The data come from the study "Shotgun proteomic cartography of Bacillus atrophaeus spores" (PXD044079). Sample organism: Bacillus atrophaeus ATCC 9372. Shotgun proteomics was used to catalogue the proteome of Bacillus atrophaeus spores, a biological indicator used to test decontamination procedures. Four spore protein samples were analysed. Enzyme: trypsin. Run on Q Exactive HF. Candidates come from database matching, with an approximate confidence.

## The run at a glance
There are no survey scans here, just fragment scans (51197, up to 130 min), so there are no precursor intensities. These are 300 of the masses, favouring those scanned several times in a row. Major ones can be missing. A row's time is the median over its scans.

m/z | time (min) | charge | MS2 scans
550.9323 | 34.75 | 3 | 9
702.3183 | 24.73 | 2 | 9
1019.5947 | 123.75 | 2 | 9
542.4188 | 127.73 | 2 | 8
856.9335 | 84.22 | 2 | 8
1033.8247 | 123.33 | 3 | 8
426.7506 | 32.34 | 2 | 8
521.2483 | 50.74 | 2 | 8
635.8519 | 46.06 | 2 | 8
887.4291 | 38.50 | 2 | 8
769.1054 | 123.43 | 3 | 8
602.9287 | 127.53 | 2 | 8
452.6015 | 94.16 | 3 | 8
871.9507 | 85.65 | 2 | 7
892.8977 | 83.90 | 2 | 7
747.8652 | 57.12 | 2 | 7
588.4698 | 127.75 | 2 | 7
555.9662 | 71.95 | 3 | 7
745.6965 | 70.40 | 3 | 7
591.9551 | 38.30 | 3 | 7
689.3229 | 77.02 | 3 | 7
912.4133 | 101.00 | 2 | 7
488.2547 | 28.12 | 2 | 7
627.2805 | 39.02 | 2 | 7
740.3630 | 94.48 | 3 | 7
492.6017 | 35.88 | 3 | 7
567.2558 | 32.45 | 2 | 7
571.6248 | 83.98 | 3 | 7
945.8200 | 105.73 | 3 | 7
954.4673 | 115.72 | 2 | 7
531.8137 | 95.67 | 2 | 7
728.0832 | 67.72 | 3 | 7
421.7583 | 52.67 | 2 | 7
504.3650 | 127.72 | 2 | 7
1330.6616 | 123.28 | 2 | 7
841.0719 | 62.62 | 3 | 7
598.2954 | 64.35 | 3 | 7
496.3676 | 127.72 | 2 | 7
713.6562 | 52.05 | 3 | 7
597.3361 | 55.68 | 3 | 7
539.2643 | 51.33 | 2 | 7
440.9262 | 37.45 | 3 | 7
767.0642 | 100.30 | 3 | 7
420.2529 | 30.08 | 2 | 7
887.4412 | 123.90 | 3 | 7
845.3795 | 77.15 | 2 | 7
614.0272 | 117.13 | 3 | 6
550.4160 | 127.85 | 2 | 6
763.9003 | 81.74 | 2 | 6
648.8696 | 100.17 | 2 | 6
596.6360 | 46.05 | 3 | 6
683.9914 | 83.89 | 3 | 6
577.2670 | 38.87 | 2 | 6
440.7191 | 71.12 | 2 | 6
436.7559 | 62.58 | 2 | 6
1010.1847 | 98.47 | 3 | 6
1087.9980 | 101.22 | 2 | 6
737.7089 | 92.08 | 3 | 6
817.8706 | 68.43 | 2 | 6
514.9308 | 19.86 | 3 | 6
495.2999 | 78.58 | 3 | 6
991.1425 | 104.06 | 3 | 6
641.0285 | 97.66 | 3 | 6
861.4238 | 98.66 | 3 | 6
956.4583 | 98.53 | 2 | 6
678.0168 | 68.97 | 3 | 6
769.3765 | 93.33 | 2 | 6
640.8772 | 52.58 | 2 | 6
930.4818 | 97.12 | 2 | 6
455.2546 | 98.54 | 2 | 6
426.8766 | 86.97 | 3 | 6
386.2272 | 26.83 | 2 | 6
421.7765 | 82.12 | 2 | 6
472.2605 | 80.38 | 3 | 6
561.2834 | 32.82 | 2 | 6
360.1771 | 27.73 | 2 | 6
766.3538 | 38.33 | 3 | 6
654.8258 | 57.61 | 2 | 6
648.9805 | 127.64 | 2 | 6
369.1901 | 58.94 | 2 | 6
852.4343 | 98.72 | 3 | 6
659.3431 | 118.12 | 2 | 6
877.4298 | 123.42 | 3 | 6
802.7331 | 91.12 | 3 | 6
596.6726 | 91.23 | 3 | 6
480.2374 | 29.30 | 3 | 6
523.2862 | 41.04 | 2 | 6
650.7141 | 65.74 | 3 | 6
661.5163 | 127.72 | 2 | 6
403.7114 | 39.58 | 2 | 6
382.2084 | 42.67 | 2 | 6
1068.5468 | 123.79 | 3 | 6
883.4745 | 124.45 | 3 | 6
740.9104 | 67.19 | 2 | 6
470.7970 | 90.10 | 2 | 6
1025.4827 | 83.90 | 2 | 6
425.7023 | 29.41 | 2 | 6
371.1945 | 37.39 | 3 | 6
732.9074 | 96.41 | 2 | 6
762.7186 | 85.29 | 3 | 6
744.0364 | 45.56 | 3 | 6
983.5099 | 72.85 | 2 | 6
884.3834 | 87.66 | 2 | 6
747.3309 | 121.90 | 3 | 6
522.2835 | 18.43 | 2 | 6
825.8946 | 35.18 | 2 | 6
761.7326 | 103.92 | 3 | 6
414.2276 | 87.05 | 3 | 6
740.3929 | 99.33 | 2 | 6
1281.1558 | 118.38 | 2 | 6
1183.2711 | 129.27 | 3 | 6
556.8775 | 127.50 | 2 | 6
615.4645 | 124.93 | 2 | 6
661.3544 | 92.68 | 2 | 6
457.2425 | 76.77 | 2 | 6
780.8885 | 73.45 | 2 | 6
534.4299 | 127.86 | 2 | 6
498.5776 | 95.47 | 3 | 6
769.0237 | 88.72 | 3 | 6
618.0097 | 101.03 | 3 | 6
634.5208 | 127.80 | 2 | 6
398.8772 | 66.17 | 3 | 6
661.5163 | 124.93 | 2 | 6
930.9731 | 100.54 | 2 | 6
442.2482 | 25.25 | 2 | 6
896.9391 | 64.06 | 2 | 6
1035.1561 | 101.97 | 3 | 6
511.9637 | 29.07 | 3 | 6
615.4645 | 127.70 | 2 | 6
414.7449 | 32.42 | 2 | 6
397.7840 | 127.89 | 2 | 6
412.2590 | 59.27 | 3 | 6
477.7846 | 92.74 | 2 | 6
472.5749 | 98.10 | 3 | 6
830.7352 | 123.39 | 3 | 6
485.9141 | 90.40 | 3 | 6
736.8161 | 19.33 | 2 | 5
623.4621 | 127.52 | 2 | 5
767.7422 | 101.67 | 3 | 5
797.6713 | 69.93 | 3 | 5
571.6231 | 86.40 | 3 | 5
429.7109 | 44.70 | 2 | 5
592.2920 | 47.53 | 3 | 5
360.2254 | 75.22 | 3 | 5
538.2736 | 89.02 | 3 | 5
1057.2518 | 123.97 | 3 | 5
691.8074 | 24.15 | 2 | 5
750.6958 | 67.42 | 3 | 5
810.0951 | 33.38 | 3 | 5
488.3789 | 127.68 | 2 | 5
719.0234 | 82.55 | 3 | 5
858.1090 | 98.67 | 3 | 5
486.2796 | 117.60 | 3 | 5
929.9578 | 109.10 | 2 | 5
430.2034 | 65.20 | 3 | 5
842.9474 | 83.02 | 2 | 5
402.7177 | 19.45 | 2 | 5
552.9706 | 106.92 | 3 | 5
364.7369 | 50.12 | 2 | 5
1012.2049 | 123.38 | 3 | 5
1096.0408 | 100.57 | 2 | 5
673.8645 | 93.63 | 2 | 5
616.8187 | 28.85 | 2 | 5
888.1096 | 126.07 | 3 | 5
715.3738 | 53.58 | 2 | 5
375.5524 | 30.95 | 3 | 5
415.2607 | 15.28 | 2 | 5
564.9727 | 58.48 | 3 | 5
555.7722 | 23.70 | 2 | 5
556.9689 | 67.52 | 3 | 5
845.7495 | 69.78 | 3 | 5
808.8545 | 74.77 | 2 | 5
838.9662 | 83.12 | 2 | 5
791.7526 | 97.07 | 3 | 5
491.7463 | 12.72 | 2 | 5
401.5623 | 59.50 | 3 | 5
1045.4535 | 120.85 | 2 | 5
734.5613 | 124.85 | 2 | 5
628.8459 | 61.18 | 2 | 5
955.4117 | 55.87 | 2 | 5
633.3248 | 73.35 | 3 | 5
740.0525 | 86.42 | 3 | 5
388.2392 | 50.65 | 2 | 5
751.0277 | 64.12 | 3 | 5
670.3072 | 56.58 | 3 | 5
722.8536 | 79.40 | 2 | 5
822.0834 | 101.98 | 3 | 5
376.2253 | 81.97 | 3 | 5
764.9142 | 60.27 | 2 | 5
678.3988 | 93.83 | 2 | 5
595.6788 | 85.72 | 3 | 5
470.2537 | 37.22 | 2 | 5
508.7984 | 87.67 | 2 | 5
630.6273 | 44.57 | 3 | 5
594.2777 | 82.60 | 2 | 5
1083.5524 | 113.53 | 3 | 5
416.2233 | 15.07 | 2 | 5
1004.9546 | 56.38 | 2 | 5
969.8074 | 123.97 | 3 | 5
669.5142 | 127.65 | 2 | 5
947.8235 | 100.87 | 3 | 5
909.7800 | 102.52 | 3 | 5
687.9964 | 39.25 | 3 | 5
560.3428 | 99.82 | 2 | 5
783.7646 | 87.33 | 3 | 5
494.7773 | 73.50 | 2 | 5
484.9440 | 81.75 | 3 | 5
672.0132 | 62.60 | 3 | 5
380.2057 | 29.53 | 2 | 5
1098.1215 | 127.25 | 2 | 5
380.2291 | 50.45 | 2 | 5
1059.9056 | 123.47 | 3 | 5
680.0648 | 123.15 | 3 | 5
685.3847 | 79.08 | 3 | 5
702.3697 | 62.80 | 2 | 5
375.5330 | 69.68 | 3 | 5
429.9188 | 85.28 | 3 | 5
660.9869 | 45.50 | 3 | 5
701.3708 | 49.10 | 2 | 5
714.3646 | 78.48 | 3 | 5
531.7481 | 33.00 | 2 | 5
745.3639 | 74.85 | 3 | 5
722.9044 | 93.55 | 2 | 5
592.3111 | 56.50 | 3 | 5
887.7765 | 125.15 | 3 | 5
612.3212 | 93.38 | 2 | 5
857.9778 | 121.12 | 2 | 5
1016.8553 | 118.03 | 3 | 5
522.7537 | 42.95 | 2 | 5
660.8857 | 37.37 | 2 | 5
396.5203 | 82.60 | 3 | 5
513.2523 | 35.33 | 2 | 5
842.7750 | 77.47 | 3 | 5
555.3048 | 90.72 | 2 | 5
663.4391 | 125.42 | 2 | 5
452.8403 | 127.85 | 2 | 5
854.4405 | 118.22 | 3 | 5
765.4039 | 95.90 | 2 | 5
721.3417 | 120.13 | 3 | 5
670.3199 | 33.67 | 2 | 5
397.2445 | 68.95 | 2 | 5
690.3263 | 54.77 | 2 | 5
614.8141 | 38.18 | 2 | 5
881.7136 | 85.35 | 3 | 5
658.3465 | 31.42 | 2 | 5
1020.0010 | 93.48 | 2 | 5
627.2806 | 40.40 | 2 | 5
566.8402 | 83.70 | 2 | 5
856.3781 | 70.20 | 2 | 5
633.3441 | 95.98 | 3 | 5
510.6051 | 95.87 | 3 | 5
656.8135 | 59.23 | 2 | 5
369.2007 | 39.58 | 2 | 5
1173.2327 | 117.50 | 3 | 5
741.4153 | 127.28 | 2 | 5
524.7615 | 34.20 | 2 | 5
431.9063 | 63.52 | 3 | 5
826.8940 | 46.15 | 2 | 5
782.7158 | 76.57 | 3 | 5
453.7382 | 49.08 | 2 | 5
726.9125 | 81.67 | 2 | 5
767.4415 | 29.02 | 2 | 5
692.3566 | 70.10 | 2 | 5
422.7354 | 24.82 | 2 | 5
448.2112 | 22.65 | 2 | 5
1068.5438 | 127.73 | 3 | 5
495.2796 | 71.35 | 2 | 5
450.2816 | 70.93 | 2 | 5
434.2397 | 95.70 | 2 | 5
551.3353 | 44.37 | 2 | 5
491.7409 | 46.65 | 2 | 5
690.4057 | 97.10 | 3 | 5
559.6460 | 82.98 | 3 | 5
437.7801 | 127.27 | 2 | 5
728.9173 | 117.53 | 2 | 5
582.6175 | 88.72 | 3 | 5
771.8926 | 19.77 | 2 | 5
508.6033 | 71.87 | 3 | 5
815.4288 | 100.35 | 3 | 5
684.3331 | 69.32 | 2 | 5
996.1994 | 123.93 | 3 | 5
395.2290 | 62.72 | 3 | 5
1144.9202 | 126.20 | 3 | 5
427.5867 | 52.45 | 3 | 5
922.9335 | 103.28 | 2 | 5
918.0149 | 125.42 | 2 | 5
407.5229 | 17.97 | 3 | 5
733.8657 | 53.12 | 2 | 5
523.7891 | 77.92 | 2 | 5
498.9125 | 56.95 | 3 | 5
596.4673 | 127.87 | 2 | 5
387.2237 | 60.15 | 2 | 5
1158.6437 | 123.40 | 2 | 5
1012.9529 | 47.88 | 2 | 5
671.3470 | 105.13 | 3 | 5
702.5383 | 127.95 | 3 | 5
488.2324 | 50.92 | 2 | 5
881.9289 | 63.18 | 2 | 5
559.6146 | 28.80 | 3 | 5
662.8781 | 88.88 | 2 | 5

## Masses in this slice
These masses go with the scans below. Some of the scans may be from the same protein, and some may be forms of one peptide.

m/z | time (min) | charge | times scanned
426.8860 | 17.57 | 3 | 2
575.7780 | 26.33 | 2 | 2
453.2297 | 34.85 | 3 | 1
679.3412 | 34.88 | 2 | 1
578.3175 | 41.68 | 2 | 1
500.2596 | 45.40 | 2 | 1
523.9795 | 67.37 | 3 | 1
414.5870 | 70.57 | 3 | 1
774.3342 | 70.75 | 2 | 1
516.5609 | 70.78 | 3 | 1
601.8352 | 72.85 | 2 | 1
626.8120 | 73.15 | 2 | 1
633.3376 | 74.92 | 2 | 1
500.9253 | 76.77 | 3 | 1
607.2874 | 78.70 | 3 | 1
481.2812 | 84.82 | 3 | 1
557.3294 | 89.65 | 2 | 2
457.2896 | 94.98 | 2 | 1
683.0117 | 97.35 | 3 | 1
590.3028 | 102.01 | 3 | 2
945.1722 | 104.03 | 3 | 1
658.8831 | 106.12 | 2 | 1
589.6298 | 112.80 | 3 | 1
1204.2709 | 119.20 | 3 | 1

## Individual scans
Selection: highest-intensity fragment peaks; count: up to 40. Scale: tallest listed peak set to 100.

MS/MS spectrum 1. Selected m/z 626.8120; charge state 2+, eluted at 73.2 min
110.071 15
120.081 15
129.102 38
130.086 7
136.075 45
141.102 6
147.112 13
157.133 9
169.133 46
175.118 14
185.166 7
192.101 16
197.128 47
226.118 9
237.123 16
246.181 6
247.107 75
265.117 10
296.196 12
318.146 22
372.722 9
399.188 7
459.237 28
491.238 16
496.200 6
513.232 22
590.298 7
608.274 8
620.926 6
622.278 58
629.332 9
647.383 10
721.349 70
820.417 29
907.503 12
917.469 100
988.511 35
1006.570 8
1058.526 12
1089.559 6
Fragment assignments: y8 at 917.469, b2-H2O at 247.107, y6 at 721.349, y5 at 622.278, internal PV at 197.128, internal PV-CO at 169.133, imm Y at 136.075, y9 at 988.511, y7 at 820.417, y8++ at 459.237, b3-H2O at 318.146, a2 at 237.123, y4 at 491.238, y1 at 175.118, internal PVV at 296.196, b2 at 265.117, y10 at 1089.559
Candidate: YTAPVVMMANR [99%]
Protein: Cytochrome P450 of bacillaene metabolism (BATR1942_06420, A0ABN3ZBQ5)

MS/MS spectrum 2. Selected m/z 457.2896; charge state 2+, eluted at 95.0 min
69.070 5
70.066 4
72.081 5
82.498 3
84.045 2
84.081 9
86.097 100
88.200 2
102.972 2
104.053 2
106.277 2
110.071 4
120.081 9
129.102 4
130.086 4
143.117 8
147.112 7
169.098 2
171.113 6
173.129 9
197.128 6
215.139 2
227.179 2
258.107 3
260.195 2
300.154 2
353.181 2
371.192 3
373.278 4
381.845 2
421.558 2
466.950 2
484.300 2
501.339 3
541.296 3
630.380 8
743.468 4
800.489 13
Fragment assignments: imm L/I at 86.097, y7 at 800.489, imm K-NH3 at 84.081, a2 at 143.117, y5 at 630.380, y1 at 147.112, b2 at 171.113, y1-H2O at 129.102, y1-NH3 at 130.086, y3 at 373.278, y6 at 743.468, b5 at 541.296, y4 at 501.339, internal IEQ at 371.192, internal EQ at 258.107, y2 at 260.195, imm E-H2O at 84.045, internal IEQ-H2O at 353.181, internal GIE at 300.154
Candidate: IGIEQLLK [99%]
Protein: Cardiolipin synthase (BATR1942_16250, A0ABN3ZFX8)

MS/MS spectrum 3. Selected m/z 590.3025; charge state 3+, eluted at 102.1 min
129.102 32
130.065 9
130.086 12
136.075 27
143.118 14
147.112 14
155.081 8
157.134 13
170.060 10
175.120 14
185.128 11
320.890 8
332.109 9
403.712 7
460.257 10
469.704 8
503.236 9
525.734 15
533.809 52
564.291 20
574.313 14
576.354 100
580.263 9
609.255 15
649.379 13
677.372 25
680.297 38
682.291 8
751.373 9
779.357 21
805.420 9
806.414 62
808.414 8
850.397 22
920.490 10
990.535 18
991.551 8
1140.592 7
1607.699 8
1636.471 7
Fragment assignments: b6 at 806.414, y6 at 680.297, y1-H2O at 129.102, imm Y at 136.075, b5 at 677.372, y8 at 850.397, y7 at 779.357, b4 at 564.291, b8 at 990.535, y5 at 609.255, y1 at 147.112, internal LA-CO at 157.134, a5 at 649.379, y1-NH3 at 130.086, internal LA at 185.128, b7++ at 460.257, internal SDE at 332.109, b6++ at 403.712
Candidate: RFPYIELAVASDEMK [99%]
Protein: Cytochrome P450 of bacillaene metabolism (BATR1942_06420, A0ABN3ZBQ5)

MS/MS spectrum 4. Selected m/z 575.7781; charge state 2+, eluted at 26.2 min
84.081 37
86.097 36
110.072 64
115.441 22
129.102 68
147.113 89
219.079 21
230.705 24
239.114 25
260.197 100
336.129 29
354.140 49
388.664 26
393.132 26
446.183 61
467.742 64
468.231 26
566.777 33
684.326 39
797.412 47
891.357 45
Fragment assignments: y2 at 260.197, y1 at 147.113, y1-H2O at 129.102, y8++ at 467.742, imm H at 110.072, b8++ at 446.183, b3 at 354.140, y7 at 797.412, b8 at 891.357, y6 at 684.326, imm K-NH3 at 84.081, imm L/I at 86.097, parent-H2O++ at 566.777, b3-H2O at 336.129, b7++ at 388.664, internal TH at 239.114
Candidate: DTHIDGHDIK [99%]
Protein: Dihydroxyacetone/glyceraldehyde kinase (BATR1942_05715, A0ABM5LWF2)

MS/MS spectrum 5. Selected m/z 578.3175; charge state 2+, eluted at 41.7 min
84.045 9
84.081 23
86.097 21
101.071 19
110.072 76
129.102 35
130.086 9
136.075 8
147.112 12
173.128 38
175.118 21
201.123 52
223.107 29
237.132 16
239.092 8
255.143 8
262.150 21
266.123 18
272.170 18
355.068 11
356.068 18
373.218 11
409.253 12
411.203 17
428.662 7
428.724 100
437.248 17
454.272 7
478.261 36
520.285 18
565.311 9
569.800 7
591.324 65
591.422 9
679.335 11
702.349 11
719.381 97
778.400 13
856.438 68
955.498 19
Fragment assignments: y7++ at 428.724, y6 at 719.381, imm H at 110.072, y7 at 856.438, y5 at 591.324, b2 at 201.123, a2 at 173.128, y8++ at 478.261, imm L/I at 86.097, y1 at 175.118, imm Q at 101.071, y8 at 955.498, internal HQ at 266.123, y2 at 272.170, y4 at 520.285, b4 at 437.248, internal VH at 237.132, a4 at 409.253, y3 at 373.218, y6-NH3 at 702.349, b5 at 565.311, imm Q-NH3 at 84.045, y2-NH3 at 255.143, parent-NH3++ at 569.800
Candidate: SLVHQAFTPR [99%]
Protein: Cytochrome P450 of bacillaene metabolism (BATR1942_06420, A0ABN3ZBQ5)

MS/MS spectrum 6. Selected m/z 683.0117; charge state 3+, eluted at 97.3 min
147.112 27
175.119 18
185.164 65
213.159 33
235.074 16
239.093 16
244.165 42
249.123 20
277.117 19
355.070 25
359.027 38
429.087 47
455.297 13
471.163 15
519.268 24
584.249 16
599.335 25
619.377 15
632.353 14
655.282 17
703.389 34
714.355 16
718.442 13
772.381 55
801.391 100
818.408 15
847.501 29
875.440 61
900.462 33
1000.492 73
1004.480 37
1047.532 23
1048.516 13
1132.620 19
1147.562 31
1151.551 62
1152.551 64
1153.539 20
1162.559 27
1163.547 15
Fragment assignments: y7 at 801.391, b9 at 1000.492, b7 at 772.381, y8 at 900.462, b10 at 1147.562, y10 at 1162.559, y1 at 147.112, y5 at 599.335, y9 at 1047.532, y6 at 714.355, internal SDHM at 471.163, b4 at 455.297
Candidate: KLNVSDDIDFVSDHMLAK [99%]
Protein: Cytochrome P450 of bacillaene metabolism (BATR1942_06420, A0ABN3ZBQ5)
Likely interfering peptide: VIFEGDALAIC(cam)R [z=2] - y1 at 175.119, b2 at 213.159, y4 at 519.268, y5 at 632.353, y6 at 703.389, y8 at 875.440, y9 at 1004.480, y10 at 1151.551

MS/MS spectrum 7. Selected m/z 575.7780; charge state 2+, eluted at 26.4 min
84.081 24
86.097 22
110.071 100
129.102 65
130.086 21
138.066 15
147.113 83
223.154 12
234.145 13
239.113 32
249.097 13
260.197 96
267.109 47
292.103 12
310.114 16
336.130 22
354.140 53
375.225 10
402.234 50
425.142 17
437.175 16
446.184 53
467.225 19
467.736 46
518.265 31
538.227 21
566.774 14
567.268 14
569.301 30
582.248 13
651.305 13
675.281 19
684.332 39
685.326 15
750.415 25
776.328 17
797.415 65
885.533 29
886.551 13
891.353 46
Same precursor as scan 4 and at about the same time. Shared peaks include that scan's b3, b8, b8++, y1, y2, y6, y7 and y8++.
Fragment assignments: imm H at 110.071, y2 at 260.197, y1 at 147.113, y7 at 797.415, y1-H2O at 129.102, b3 at 354.140, b8++ at 446.184, y8++ at 467.736, b8 at 891.353, y6 at 684.332, internal TH at 239.113, y9++ at 518.265, y5 at 569.301, imm K-NH3 at 84.081, b3-H2O at 336.130, imm L/I at 86.097, y1-NH3 at 130.086, b4 at 467.225, internal DGHD at 425.142, b7 at 776.328, internal DGH at 310.114, b8-H2O++ at 437.175, parent-NH3++ at 567.268, parent-H2O++ at 566.774, b5 at 582.248, y3 at 375.225
Candidate: DTHIDGHDIK [99%]
Protein: Dihydroxyacetone/glyceraldehyde kinase (BATR1942_05715, A0ABM5LWF2)

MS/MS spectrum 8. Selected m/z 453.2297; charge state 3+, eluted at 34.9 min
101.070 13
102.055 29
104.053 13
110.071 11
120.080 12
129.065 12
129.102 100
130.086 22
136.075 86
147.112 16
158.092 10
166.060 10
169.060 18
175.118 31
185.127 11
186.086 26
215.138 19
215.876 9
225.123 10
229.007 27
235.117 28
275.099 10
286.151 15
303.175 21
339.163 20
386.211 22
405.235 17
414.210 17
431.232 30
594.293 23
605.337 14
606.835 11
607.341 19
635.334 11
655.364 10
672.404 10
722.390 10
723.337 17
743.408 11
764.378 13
Fragment assignments: imm Y at 136.075, y1 at 175.118, y3 at 431.232, imm E at 102.055, y4 at 594.293, y2 at 303.175, a5 at 607.341, y3-NH3 at 414.210, y5 at 723.337, y2-NH3 at 286.151, imm Q at 101.070, b6 at 764.378, b5 at 635.334, y1-NH3 at 158.092
Candidate: KLTYEEYQQR [99%]
Protein: Cardiolipin synthase (BATR1942_16250, A0ABN3ZFX8)

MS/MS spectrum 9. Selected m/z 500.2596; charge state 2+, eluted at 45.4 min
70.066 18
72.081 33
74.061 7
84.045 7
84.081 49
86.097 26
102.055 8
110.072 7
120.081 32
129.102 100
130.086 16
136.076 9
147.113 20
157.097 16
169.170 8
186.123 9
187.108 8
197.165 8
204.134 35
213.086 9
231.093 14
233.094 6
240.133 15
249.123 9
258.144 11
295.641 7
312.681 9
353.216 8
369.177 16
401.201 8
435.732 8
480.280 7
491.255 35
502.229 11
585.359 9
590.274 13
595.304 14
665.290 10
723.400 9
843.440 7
Fragment assignments: y1-H2O at 129.102, imm K-NH3 at 84.081, y2 at 204.134, parent-H2O++ at 491.255, imm F at 120.081, imm L/I at 86.097, y1 at 147.113, y1-NH3 at 130.086, y5 at 595.304, b4-H2O at 502.229, b5-H2O at 665.290, imm Y at 136.076, y2-H2O at 186.123, y6 at 723.400, a2 at 249.123, a1 at 102.055, y2-NH3 at 187.108, y4 at 480.280, imm E-H2O at 84.045
Candidate: EFKDYIGK [99%]
Protein: Cytochrome P450 of bacillaene metabolism (BATR1942_06420, A0ABN3ZBQ5)

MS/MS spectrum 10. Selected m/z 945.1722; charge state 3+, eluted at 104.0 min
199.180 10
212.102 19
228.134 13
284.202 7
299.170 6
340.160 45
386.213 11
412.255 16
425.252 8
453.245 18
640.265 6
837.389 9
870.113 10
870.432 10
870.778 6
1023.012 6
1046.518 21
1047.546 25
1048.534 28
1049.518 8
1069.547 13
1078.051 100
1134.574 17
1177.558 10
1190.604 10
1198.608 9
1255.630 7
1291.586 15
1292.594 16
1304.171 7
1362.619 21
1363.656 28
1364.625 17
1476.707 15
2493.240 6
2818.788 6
Fragment assignments: y18++ at 1078.051, internal PNQ at 340.160, y19++ at 1134.574, y18-NH3++ at 1069.547, a2 at 199.180, y20++ at 1198.608, y22++ at 1304.171, y21++ at 1255.630, y21-NH3 at 2493.240
Candidate: LLPNQLPNDVSITLIDRNPYHC(cam)LK [60%]
Protein: NADH dehydrogenase (BATR1942_13920, A0ABM5M0G5), if the peptide is right

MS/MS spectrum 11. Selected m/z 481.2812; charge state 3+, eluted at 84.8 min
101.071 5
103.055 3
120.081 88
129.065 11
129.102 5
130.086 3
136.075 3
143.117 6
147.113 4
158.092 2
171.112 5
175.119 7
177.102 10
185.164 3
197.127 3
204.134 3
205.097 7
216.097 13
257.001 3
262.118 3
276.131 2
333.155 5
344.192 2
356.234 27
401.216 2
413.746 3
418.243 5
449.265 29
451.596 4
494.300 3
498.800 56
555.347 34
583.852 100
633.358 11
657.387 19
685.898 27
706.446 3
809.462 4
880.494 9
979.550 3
Fragment assignments: y11++ at 583.852, imm F at 120.081, y9++ at 498.800, y10++ at 555.347, y8++ at 449.265, y13++ at 685.898, y6++ at 356.234, y12++ at 657.387, b2 at 129.065, internal GF-CO at 177.102, y8-NH3 at 880.494, internal GF at 205.097, y1 at 175.119, internal GL-CO at 143.117, internal GL at 171.112, a2 at 101.071, b4 at 333.155, y7-NH3 at 809.462, y7++ at 413.746, internal GFG at 262.118, y1-NH3 at 158.092, b3 at 276.131
Candidate: AGFGLVADRPLIGR [99%]
Protein: NADH dehydrogenase (BATR1942_13920, A0ABM5M0G5)

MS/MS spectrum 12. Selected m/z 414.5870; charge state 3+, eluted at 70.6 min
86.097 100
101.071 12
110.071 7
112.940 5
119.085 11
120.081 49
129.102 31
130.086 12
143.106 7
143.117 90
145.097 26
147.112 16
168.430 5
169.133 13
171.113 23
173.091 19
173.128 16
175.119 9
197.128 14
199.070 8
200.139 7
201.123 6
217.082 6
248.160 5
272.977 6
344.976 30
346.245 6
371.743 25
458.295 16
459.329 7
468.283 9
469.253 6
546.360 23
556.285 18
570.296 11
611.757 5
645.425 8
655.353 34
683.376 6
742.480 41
Fragment assignments: imm L/I at 86.097, a2 at 143.117, y7 at 742.480, y1-H2O at 129.102, y7++ at 371.743, y5 at 546.360, b2 at 171.113, y1 at 147.112, internal SL-CO at 173.128, internal PV at 197.128, internal PV-CO at 169.133, y1-NH3 at 130.086, internal PVSLA at 468.283, internal ES-H2O at 199.070, y6 at 645.425, internal AK at 200.139, y4 at 459.329, internal ES at 217.082, internal SL at 201.123, y3 at 346.245
Candidate: GLESLPVSLAKK [99%]
Protein: Cytochrome P450 of bacillaene metabolism (BATR1942_06420, A0ABN3ZBQ5)

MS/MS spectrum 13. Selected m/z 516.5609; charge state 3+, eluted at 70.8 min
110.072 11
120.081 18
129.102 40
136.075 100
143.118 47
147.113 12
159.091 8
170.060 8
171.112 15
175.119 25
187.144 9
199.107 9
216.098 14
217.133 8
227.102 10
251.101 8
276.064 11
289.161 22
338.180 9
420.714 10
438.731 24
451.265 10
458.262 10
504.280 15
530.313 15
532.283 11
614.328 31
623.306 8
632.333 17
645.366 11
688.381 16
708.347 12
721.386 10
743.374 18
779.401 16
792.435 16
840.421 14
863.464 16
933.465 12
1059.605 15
Fragment assignments: imm Y at 136.075, y1 at 175.119, y2 at 289.161, imm F at 120.081, y7 at 863.464, y6 at 792.435, internal FLKD at 504.280, y5 at 645.366, y4 at 532.283, a2 at 251.101
Candidate: YDDC(cam)MAFLKDNR [99%]
Protein: Cytochrome P450 of bacillaene metabolism (BATR1942_06420, A0ABN3ZBQ5)
Likely interfering peptide: KDTIYSPEYLYR [z=3] - y2 at 338.180, y3 at 451.265, b4 at 458.262, y4 at 614.328, y5 at 743.374, y6 at 840.421

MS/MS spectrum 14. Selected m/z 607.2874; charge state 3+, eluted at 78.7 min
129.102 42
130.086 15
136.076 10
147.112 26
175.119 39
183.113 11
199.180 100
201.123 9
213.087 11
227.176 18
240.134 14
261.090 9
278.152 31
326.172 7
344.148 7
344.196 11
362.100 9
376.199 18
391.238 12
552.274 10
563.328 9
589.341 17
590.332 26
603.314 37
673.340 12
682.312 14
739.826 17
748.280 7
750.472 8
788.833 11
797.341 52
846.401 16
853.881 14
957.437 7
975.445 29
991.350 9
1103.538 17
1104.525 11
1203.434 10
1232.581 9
Fragment assignments: a2 at 199.180, y13++ at 797.341, y1-H2O at 129.102, y5 at 603.314, y2 at 278.152, y8 at 975.445, y1 at 147.112, b2 at 227.176, y12++ at 739.826, y9 at 1103.538, y7 at 846.401, y1-NH3 at 130.086, y14++ at 853.881, y11++ at 682.312, y3 at 391.238, y13-NH3++ at 788.833, internal PD at 213.087, y9++ at 552.274, y10 at 1232.581, internal DDM at 362.100, internal ME at 261.090, internal PDI at 326.172
Candidate: LLDDMEKENEPDIMK [99%]
Protein: Cytochrome P450 of bacillaene metabolism (BATR1942_06420, A0ABN3ZBQ5)

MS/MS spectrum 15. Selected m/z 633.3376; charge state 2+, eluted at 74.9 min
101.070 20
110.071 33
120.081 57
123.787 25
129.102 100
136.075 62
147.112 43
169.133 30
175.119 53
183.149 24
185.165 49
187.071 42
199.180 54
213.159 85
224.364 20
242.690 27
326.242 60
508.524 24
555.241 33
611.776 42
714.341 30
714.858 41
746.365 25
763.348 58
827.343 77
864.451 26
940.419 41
Fragment assignments: b2 at 213.159, y8 at 827.343, imm Y at 136.075, b3 at 326.242, y8-CH4SO at 763.348, y1 at 175.119, a2 at 185.165, y9 at 940.419
Candidate: LVLIGGGYGNM(ox)R [90%]
Protein: NADH dehydrogenase (BATR1942_13920, A0ABM5M0G5)

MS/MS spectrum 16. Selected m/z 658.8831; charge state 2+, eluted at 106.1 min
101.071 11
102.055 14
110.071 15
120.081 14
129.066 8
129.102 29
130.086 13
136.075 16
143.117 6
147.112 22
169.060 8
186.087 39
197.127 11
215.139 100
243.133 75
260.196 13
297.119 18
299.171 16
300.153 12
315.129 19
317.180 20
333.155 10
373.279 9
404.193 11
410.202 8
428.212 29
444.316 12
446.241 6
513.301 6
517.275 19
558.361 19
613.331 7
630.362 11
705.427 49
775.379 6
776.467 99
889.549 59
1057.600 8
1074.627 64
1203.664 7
Fragment assignments: a2 at 215.139, y7 at 776.467, b2 at 243.133, y10 at 1074.627, y8 at 889.549, y6 at 705.427, internal GQ at 186.087, y1-H2O at 129.102, b4 at 428.212, y1 at 147.112, internal EGQ at 315.129, y5 at 558.361, internal EGQ-H2O at 297.119, internal GQI at 299.171, imm F at 120.081, imm E at 102.055, y2 at 260.196, y1-NH3 at 130.086, b3 at 300.153, y4 at 444.316, imm Q at 101.071, internal AFNA at 404.193, internal AFN at 333.155, y3 at 373.279, b4-H2O at 410.202, y10-NH3 at 1057.600, y11 at 1203.664, internal IAFN at 446.241
Candidate: LEGQIAFNALLK [99%]
Protein: Cytochrome P450 of bacillaene metabolism (BATR1942_06420, A0ABN3ZBQ5)

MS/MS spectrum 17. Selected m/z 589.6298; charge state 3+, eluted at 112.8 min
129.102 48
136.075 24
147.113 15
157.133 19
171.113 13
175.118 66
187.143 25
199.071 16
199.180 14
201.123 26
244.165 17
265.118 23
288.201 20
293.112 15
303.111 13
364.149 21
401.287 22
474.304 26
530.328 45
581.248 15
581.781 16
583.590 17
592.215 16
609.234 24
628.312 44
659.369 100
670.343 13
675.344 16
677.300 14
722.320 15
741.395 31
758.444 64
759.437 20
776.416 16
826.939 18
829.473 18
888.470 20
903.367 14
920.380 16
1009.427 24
Fragment assignments: y5 at 659.369, y1 at 175.118, y6 at 758.444, y4 at 530.328, b5 at 609.234, b9 at 1009.427, y3 at 401.287, y2 at 288.201, y7 at 829.473, b5-NH3 at 592.215, b8-H2O at 920.380, a5 at 581.248, b6 at 722.320, internal AV at 171.113
Candidate: QHPDMIDTAVEELLR [99%]
Protein: Cytochrome P450 of bacillaene metabolism (BATR1942_06420, A0ABN3ZBQ5)

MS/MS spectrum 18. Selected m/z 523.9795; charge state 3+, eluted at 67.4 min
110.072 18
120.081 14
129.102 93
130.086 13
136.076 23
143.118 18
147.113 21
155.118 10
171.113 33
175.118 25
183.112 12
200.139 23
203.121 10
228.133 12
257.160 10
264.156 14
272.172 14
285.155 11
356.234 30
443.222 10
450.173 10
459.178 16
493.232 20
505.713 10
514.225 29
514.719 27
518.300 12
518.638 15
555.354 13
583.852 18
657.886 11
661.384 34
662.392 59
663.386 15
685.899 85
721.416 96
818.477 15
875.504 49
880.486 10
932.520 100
Against scan 11, this peptide measures about 128.09 Da heavier. The peaks in common include scan 11's y1, y6++, y11++ and y13++. Shifted by that mass: that scan's b2 to 257.160 (b3 here).
Fragment assignments: y14++ at 721.416, y13++ at 685.899, b13-NH3++ at 661.384, y6++ at 356.234, y1 at 175.118, b2 at 200.139, y11++ at 583.852, parent-NH3+++ iso1 at 518.638, b3-H2O++ at 120.081, y5 at 555.354, parent-NH3+++ at 518.300, b2-NH3 at 183.112, b3 at 257.160
Candidate: KAGFGLVADRPLIGR [99%]
Protein: NADH dehydrogenase (BATR1942_13920, A0ABM5M0G5)

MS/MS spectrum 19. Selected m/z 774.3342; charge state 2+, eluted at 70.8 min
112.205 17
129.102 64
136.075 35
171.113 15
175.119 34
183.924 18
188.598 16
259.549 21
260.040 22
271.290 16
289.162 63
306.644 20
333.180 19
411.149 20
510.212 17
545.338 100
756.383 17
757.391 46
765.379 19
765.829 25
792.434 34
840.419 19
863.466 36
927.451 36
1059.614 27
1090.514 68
Same neutral mass as scan 13, at another charge and at about the same time. Shared peaks include that scan's y1, y2, y6 and y7.
Fragment assignments: y2 at 289.162, y7 at 863.466, imm Y at 136.075, y1 at 175.119, y6 at 792.434, parent-NH3++ at 765.829
Candidate: YDDC(cam)MAFLKDNR [90%]
Protein: Cytochrome P450 of bacillaene metabolism (BATR1942_06420, A0ABN3ZBQ5)

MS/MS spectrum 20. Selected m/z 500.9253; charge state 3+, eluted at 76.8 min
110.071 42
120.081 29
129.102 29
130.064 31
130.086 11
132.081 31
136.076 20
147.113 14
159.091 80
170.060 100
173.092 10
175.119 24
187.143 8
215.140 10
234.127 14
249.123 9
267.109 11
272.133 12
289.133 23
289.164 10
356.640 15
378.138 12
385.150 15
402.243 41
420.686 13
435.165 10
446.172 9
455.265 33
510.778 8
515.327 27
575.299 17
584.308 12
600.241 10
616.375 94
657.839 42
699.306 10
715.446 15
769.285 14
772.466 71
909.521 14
Fragment assignments: y5 at 616.375, imm W at 159.091, y7 at 772.466, y11++ at 657.839, imm H at 110.071, y3 at 402.243, y8++ at 455.265, imm F at 120.081, y4 at 515.327, y1 at 175.119, y10-H2O++ at 575.299, y6 at 715.446, y8 at 909.521, y2-NH3 at 272.133, y10++ at 584.308, internal EH at 267.109, y2 at 289.164, internal TI at 215.140, internal TI-CO at 187.143, y9-H2O++ at 510.778
Candidate: WFEEHGVTIINR [99%]
Protein: NADH dehydrogenase (BATR1942_13920, A0ABM5M0G5)

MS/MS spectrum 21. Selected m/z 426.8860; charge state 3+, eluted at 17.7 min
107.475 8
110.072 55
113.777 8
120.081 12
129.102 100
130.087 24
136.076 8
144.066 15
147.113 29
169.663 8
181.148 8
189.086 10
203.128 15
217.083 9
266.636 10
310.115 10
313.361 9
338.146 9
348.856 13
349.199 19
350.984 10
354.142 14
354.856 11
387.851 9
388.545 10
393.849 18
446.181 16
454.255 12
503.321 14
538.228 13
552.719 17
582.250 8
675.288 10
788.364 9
Relative to scan 4, this peptide measures about 128.09 Da heavier. The peaks in common include scan 4's b3, b8++ and y1.
Fragment assignments: y1-H2O at 129.102, imm H at 110.072, y1 at 147.113, y1-NH3 at 130.087, y6++ at 349.199, b8++ at 446.181, b3 at 354.142, y4 at 503.321, y8-H2O++ at 454.255, internal DGH at 310.115, y10+++ at 388.545, a2 at 189.086, b2 at 217.083, b5 at 582.250
Candidate: DTHIDGHDIKK [99%]
Protein: Dihydroxyacetone/glyceraldehyde kinase (BATR1942_05715, A0ABM5LWF2)

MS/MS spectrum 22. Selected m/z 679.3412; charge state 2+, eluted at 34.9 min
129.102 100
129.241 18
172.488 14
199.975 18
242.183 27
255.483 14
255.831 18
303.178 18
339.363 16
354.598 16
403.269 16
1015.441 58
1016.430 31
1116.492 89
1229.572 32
Fragment assignments: y8 at 1116.492, y7 at 1015.441, y9 at 1229.572, b2 at 242.183, y2 at 303.178
Candidate: KLTYEEYQQR [90%]
Protein: Cardiolipin synthase (BATR1942_16250, A0ABN3ZFX8)

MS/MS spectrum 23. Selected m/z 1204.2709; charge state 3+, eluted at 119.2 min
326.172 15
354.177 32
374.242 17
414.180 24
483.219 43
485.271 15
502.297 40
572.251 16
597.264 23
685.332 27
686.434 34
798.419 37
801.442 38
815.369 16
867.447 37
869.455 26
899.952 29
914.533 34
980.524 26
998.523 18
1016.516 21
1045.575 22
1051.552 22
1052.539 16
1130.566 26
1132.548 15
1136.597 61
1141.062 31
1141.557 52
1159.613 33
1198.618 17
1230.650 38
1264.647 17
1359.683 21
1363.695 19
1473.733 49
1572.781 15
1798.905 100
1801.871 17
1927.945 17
Fragment assignments: y16 at 1798.905, y20++ iso1 at 1141.557, y13 at 1473.733, internal PQQE at 483.219, y4 at 502.297, y7 at 801.442, y11 at 1230.650, b9-H2O at 867.447, y8 at 914.533, y10 at 1159.613, internal PQQ at 354.177, y20++ at 1141.062, y16++ at 899.952, b10-H2O at 980.524, internal PQGM at 414.180, b6-NH3 at 597.264, y9 at 1045.575, b11-H2O at 1051.552, y12 at 1359.683, y24++ at 1363.695, b10 at 998.523, y17 at 1927.945, b12-H2O at 1198.618, y3 at 374.242, b11-NH3 at 1052.539, internal PQGMSA at 572.251, y4-NH3 at 485.271, y20-NH3++ at 1132.548, internal PEV at 326.172, y14 at 1572.781
Candidate: TVPQGMSALLAFNPQQEPEVNEANMLDAIQQVK [90%]
Protein: Dihydroxyacetone/glyceraldehyde kinase (BATR1942_05715, A0ABM5LWF2)

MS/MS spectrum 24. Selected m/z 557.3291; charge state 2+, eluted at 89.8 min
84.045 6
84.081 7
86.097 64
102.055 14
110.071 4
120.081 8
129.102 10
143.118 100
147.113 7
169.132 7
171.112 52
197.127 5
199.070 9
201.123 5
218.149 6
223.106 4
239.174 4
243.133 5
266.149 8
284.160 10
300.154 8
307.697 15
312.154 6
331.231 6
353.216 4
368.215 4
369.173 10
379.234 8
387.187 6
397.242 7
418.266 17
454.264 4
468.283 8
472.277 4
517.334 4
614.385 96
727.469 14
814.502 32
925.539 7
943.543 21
Compared with scan 12, this peptide measures about 128.10 Da lighter. The peaks in common include that scan's b2 and y1. Shifted by that mass: that scan's y3 to 218.149 (y2 here), y4 to 331.231 (y3 here), y5 to 418.266 (y4 here), y6 to 517.334 (y5 here), y7 to 614.385 (y6 here).
Fragment assignments: a2 at 143.118, y6 at 614.385, imm L/I at 86.097, b2 at 171.112, y8 at 814.502, y9 at 943.543, y4 at 418.266, y6++ at 307.697, y7 at 727.469, imm E at 102.055, y1-H2O at 129.102, b4-H2O at 369.173, internal PVS at 284.160, internal PVSLA at 468.283, internal PVS-H2O at 266.149, b3 at 300.154, imm K-NH3 at 84.081, y1 at 147.113, internal SLPV at 397.242, y9-H2O at 925.539, internal PV-CO at 169.132, imm E-H2O at 84.045, b4 at 387.187, y3 at 331.231, y2 at 218.149, y2-NH3 at 201.123, internal LE at 243.133, internal PV at 197.127, y9++ at 472.277, y5 at 517.334
Candidate: GLESLPVSLAK [99%]
Protein: Cytochrome P450 of bacillaene metabolism (BATR1942_06420, A0ABN3ZBQ5)

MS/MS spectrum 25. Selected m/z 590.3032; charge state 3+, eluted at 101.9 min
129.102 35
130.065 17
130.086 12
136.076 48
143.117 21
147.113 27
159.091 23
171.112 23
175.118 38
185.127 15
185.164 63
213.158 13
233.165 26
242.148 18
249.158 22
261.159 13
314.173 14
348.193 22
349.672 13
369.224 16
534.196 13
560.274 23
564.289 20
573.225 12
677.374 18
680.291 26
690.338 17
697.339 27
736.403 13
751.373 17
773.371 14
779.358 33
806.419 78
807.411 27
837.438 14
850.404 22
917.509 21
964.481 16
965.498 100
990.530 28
The same precursor as scan 3 and at about the same time. The peaks in common include scan 3's b4, b5, b6, b8, y1, y6, y7 and y8.
Fragment assignments: b6 at 806.419, imm Y at 136.076, y1-H2O at 129.102, y7 at 779.358, b8 at 990.530, y1 at 147.113, y6 at 680.291, y8 at 850.404, b4 at 564.289, internal AVA at 242.148, b5 at 677.374, internal ELA at 314.173, y1-NH3 at 130.086
Candidate: RFPYIELAVASDEMK [99%]
Protein: Cytochrome P450 of bacillaene metabolism (BATR1942_06420, A0ABN3ZBQ5)

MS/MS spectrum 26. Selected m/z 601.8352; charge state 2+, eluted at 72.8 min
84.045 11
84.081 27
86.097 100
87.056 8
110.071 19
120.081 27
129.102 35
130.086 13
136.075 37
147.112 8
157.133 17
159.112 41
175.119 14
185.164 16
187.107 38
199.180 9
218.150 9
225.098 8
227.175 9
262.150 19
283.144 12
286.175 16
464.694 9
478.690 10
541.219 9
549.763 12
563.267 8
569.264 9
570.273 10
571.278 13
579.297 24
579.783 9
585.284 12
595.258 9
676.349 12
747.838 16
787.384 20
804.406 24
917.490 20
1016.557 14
Fragment assignments: imm L/I at 86.097, a2 at 159.112, b2 at 187.107, y1-H2O at 129.102, imm K-NH3 at 84.081, y7 at 804.406, y7-NH3 at 787.384, y8 at 917.490, b3 at 286.175, y9 at 1016.557, y1-NH3 at 130.086, y6 at 676.349, imm E-H2O at 84.045, y2 at 218.150, y1 at 147.112, y5 at 563.267
Candidate: SVVIQLTEDAK [99%]
Protein: Transcriptional regulator (MarR family) protein (BATR1942_01775, A0ABM5LUB8)

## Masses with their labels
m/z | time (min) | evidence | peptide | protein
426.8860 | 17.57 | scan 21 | DTHIDGHDIKK | Dihydroxyacetone/glyceraldehyde kinase (A0ABM5LWF2)
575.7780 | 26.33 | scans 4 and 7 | DTHIDGHDIK | Dihydroxyacetone/glyceraldehyde kinase (A0ABM5LWF2)
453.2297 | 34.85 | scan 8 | KLTYEEYQQR | Cardiolipin synthase (A0ABN3ZFX8)
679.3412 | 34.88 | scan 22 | KLTYEEYQQR | Cardiolipin synthase (A0ABN3ZFX8)
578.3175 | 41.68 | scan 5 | SLVHQAFTPR | Cytochrome P450 of bacillaene metabolism (A0ABN3ZBQ5)
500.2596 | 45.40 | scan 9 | EFKDYIGK | Cytochrome P450 of bacillaene metabolism (A0ABN3ZBQ5)
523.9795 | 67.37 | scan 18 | KAGFGLVADRPLIGR | NADH dehydrogenase (A0ABM5M0G5)
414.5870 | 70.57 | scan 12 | GLESLPVSLAKK | Cytochrome P450 of bacillaene metabolism (A0ABN3ZBQ5)
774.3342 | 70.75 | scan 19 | YDDC(cam)MAFLKDNR | Cytochrome P450 of bacillaene metabolism (A0ABN3ZBQ5)
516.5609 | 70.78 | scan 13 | YDDC(cam)MAFLKDNR | Cytochrome P450 of bacillaene metabolism (A0ABN3ZBQ5)
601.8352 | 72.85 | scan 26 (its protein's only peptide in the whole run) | SVVIQLTEDAK | Transcriptional regulator (MarR family) protein (A0ABM5LUB8) (rests on one peptide)
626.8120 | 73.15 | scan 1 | YTAPVVMMANR | Cytochrome P450 of bacillaene metabolism (A0ABN3ZBQ5)
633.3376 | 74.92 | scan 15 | LVLIGGGYGNM(ox)R | NADH dehydrogenase (A0ABM5M0G5)
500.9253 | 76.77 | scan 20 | WFEEHGVTIINR | NADH dehydrogenase (A0ABM5M0G5)
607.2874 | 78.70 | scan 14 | LLDDMEKENEPDIMK | Cytochrome P450 of bacillaene metabolism (A0ABN3ZBQ5)
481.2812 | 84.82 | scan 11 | AGFGLVADRPLIGR | NADH dehydrogenase (A0ABM5M0G5)
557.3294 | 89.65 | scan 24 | GLESLPVSLAK | Cytochrome P450 of bacillaene metabolism (A0ABN3ZBQ5)
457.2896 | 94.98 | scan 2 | IGIEQLLK | Cardiolipin synthase (A0ABN3ZFX8)
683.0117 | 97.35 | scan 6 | KLNVSDDIDFVSDHMLAK | Cytochrome P450 of bacillaene metabolism (A0ABN3ZBQ5)
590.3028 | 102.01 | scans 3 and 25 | RFPYIELAVASDEMK | Cytochrome P450 of bacillaene metabolism (A0ABN3ZBQ5)
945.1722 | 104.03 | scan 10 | LLPNQLPNDVSITLIDRNPYHC(cam)LK (uncertain) | NADH dehydrogenase (A0ABM5M0G5), if the peptide is right
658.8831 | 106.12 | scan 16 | LEGQIAFNALLK | Cytochrome P450 of bacillaene metabolism (A0ABN3ZBQ5)
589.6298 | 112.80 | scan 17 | QHPDMIDTAVEELLR | Cytochrome P450 of bacillaene metabolism (A0ABN3ZBQ5)
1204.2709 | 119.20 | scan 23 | TVPQGMSALLAFNPQQEPEVNEANMLDAIQQVK | Dihydroxyacetone/glyceraldehyde kinase (A0ABM5LWF2)

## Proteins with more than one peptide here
- Scans 1, 3, 5, 6, 9, 12, 13, 14, 16, 17, 19, 24 and 25: 11 peptides of Cytochrome P450 of bacillaene metabolism (BATR1942_06420, A0ABN3ZBQ5). These scans cover residues 50-61, 77-94, 104-113, 129-143, 192-199, 269-294, 360-386 and 395-406 of its 413 residues.
- Scans 2, 8 and 22: 2 peptides of Cardiolipin synthase (BATR1942_16250, A0ABN3ZFX8). These scans cover residues 72-79 and 455-464 of its 482 residues.
- Scans 4, 7, 21 and 23: 3 peptides of Dihydroxyacetone/glyceraldehyde kinase (BATR1942_05715, A0ABM5LWF2). These scans cover residues 422-454 and 464-474 of its 557 residues.
- Scans 11, 15, 18 and 20: 4 peptides of NADH dehydrogenase (BATR1942_13920, A0ABM5M0G5). These scans cover residues 4-15, 193-204 and 323-337 of its 355 residues. Scan 10 may belong here too.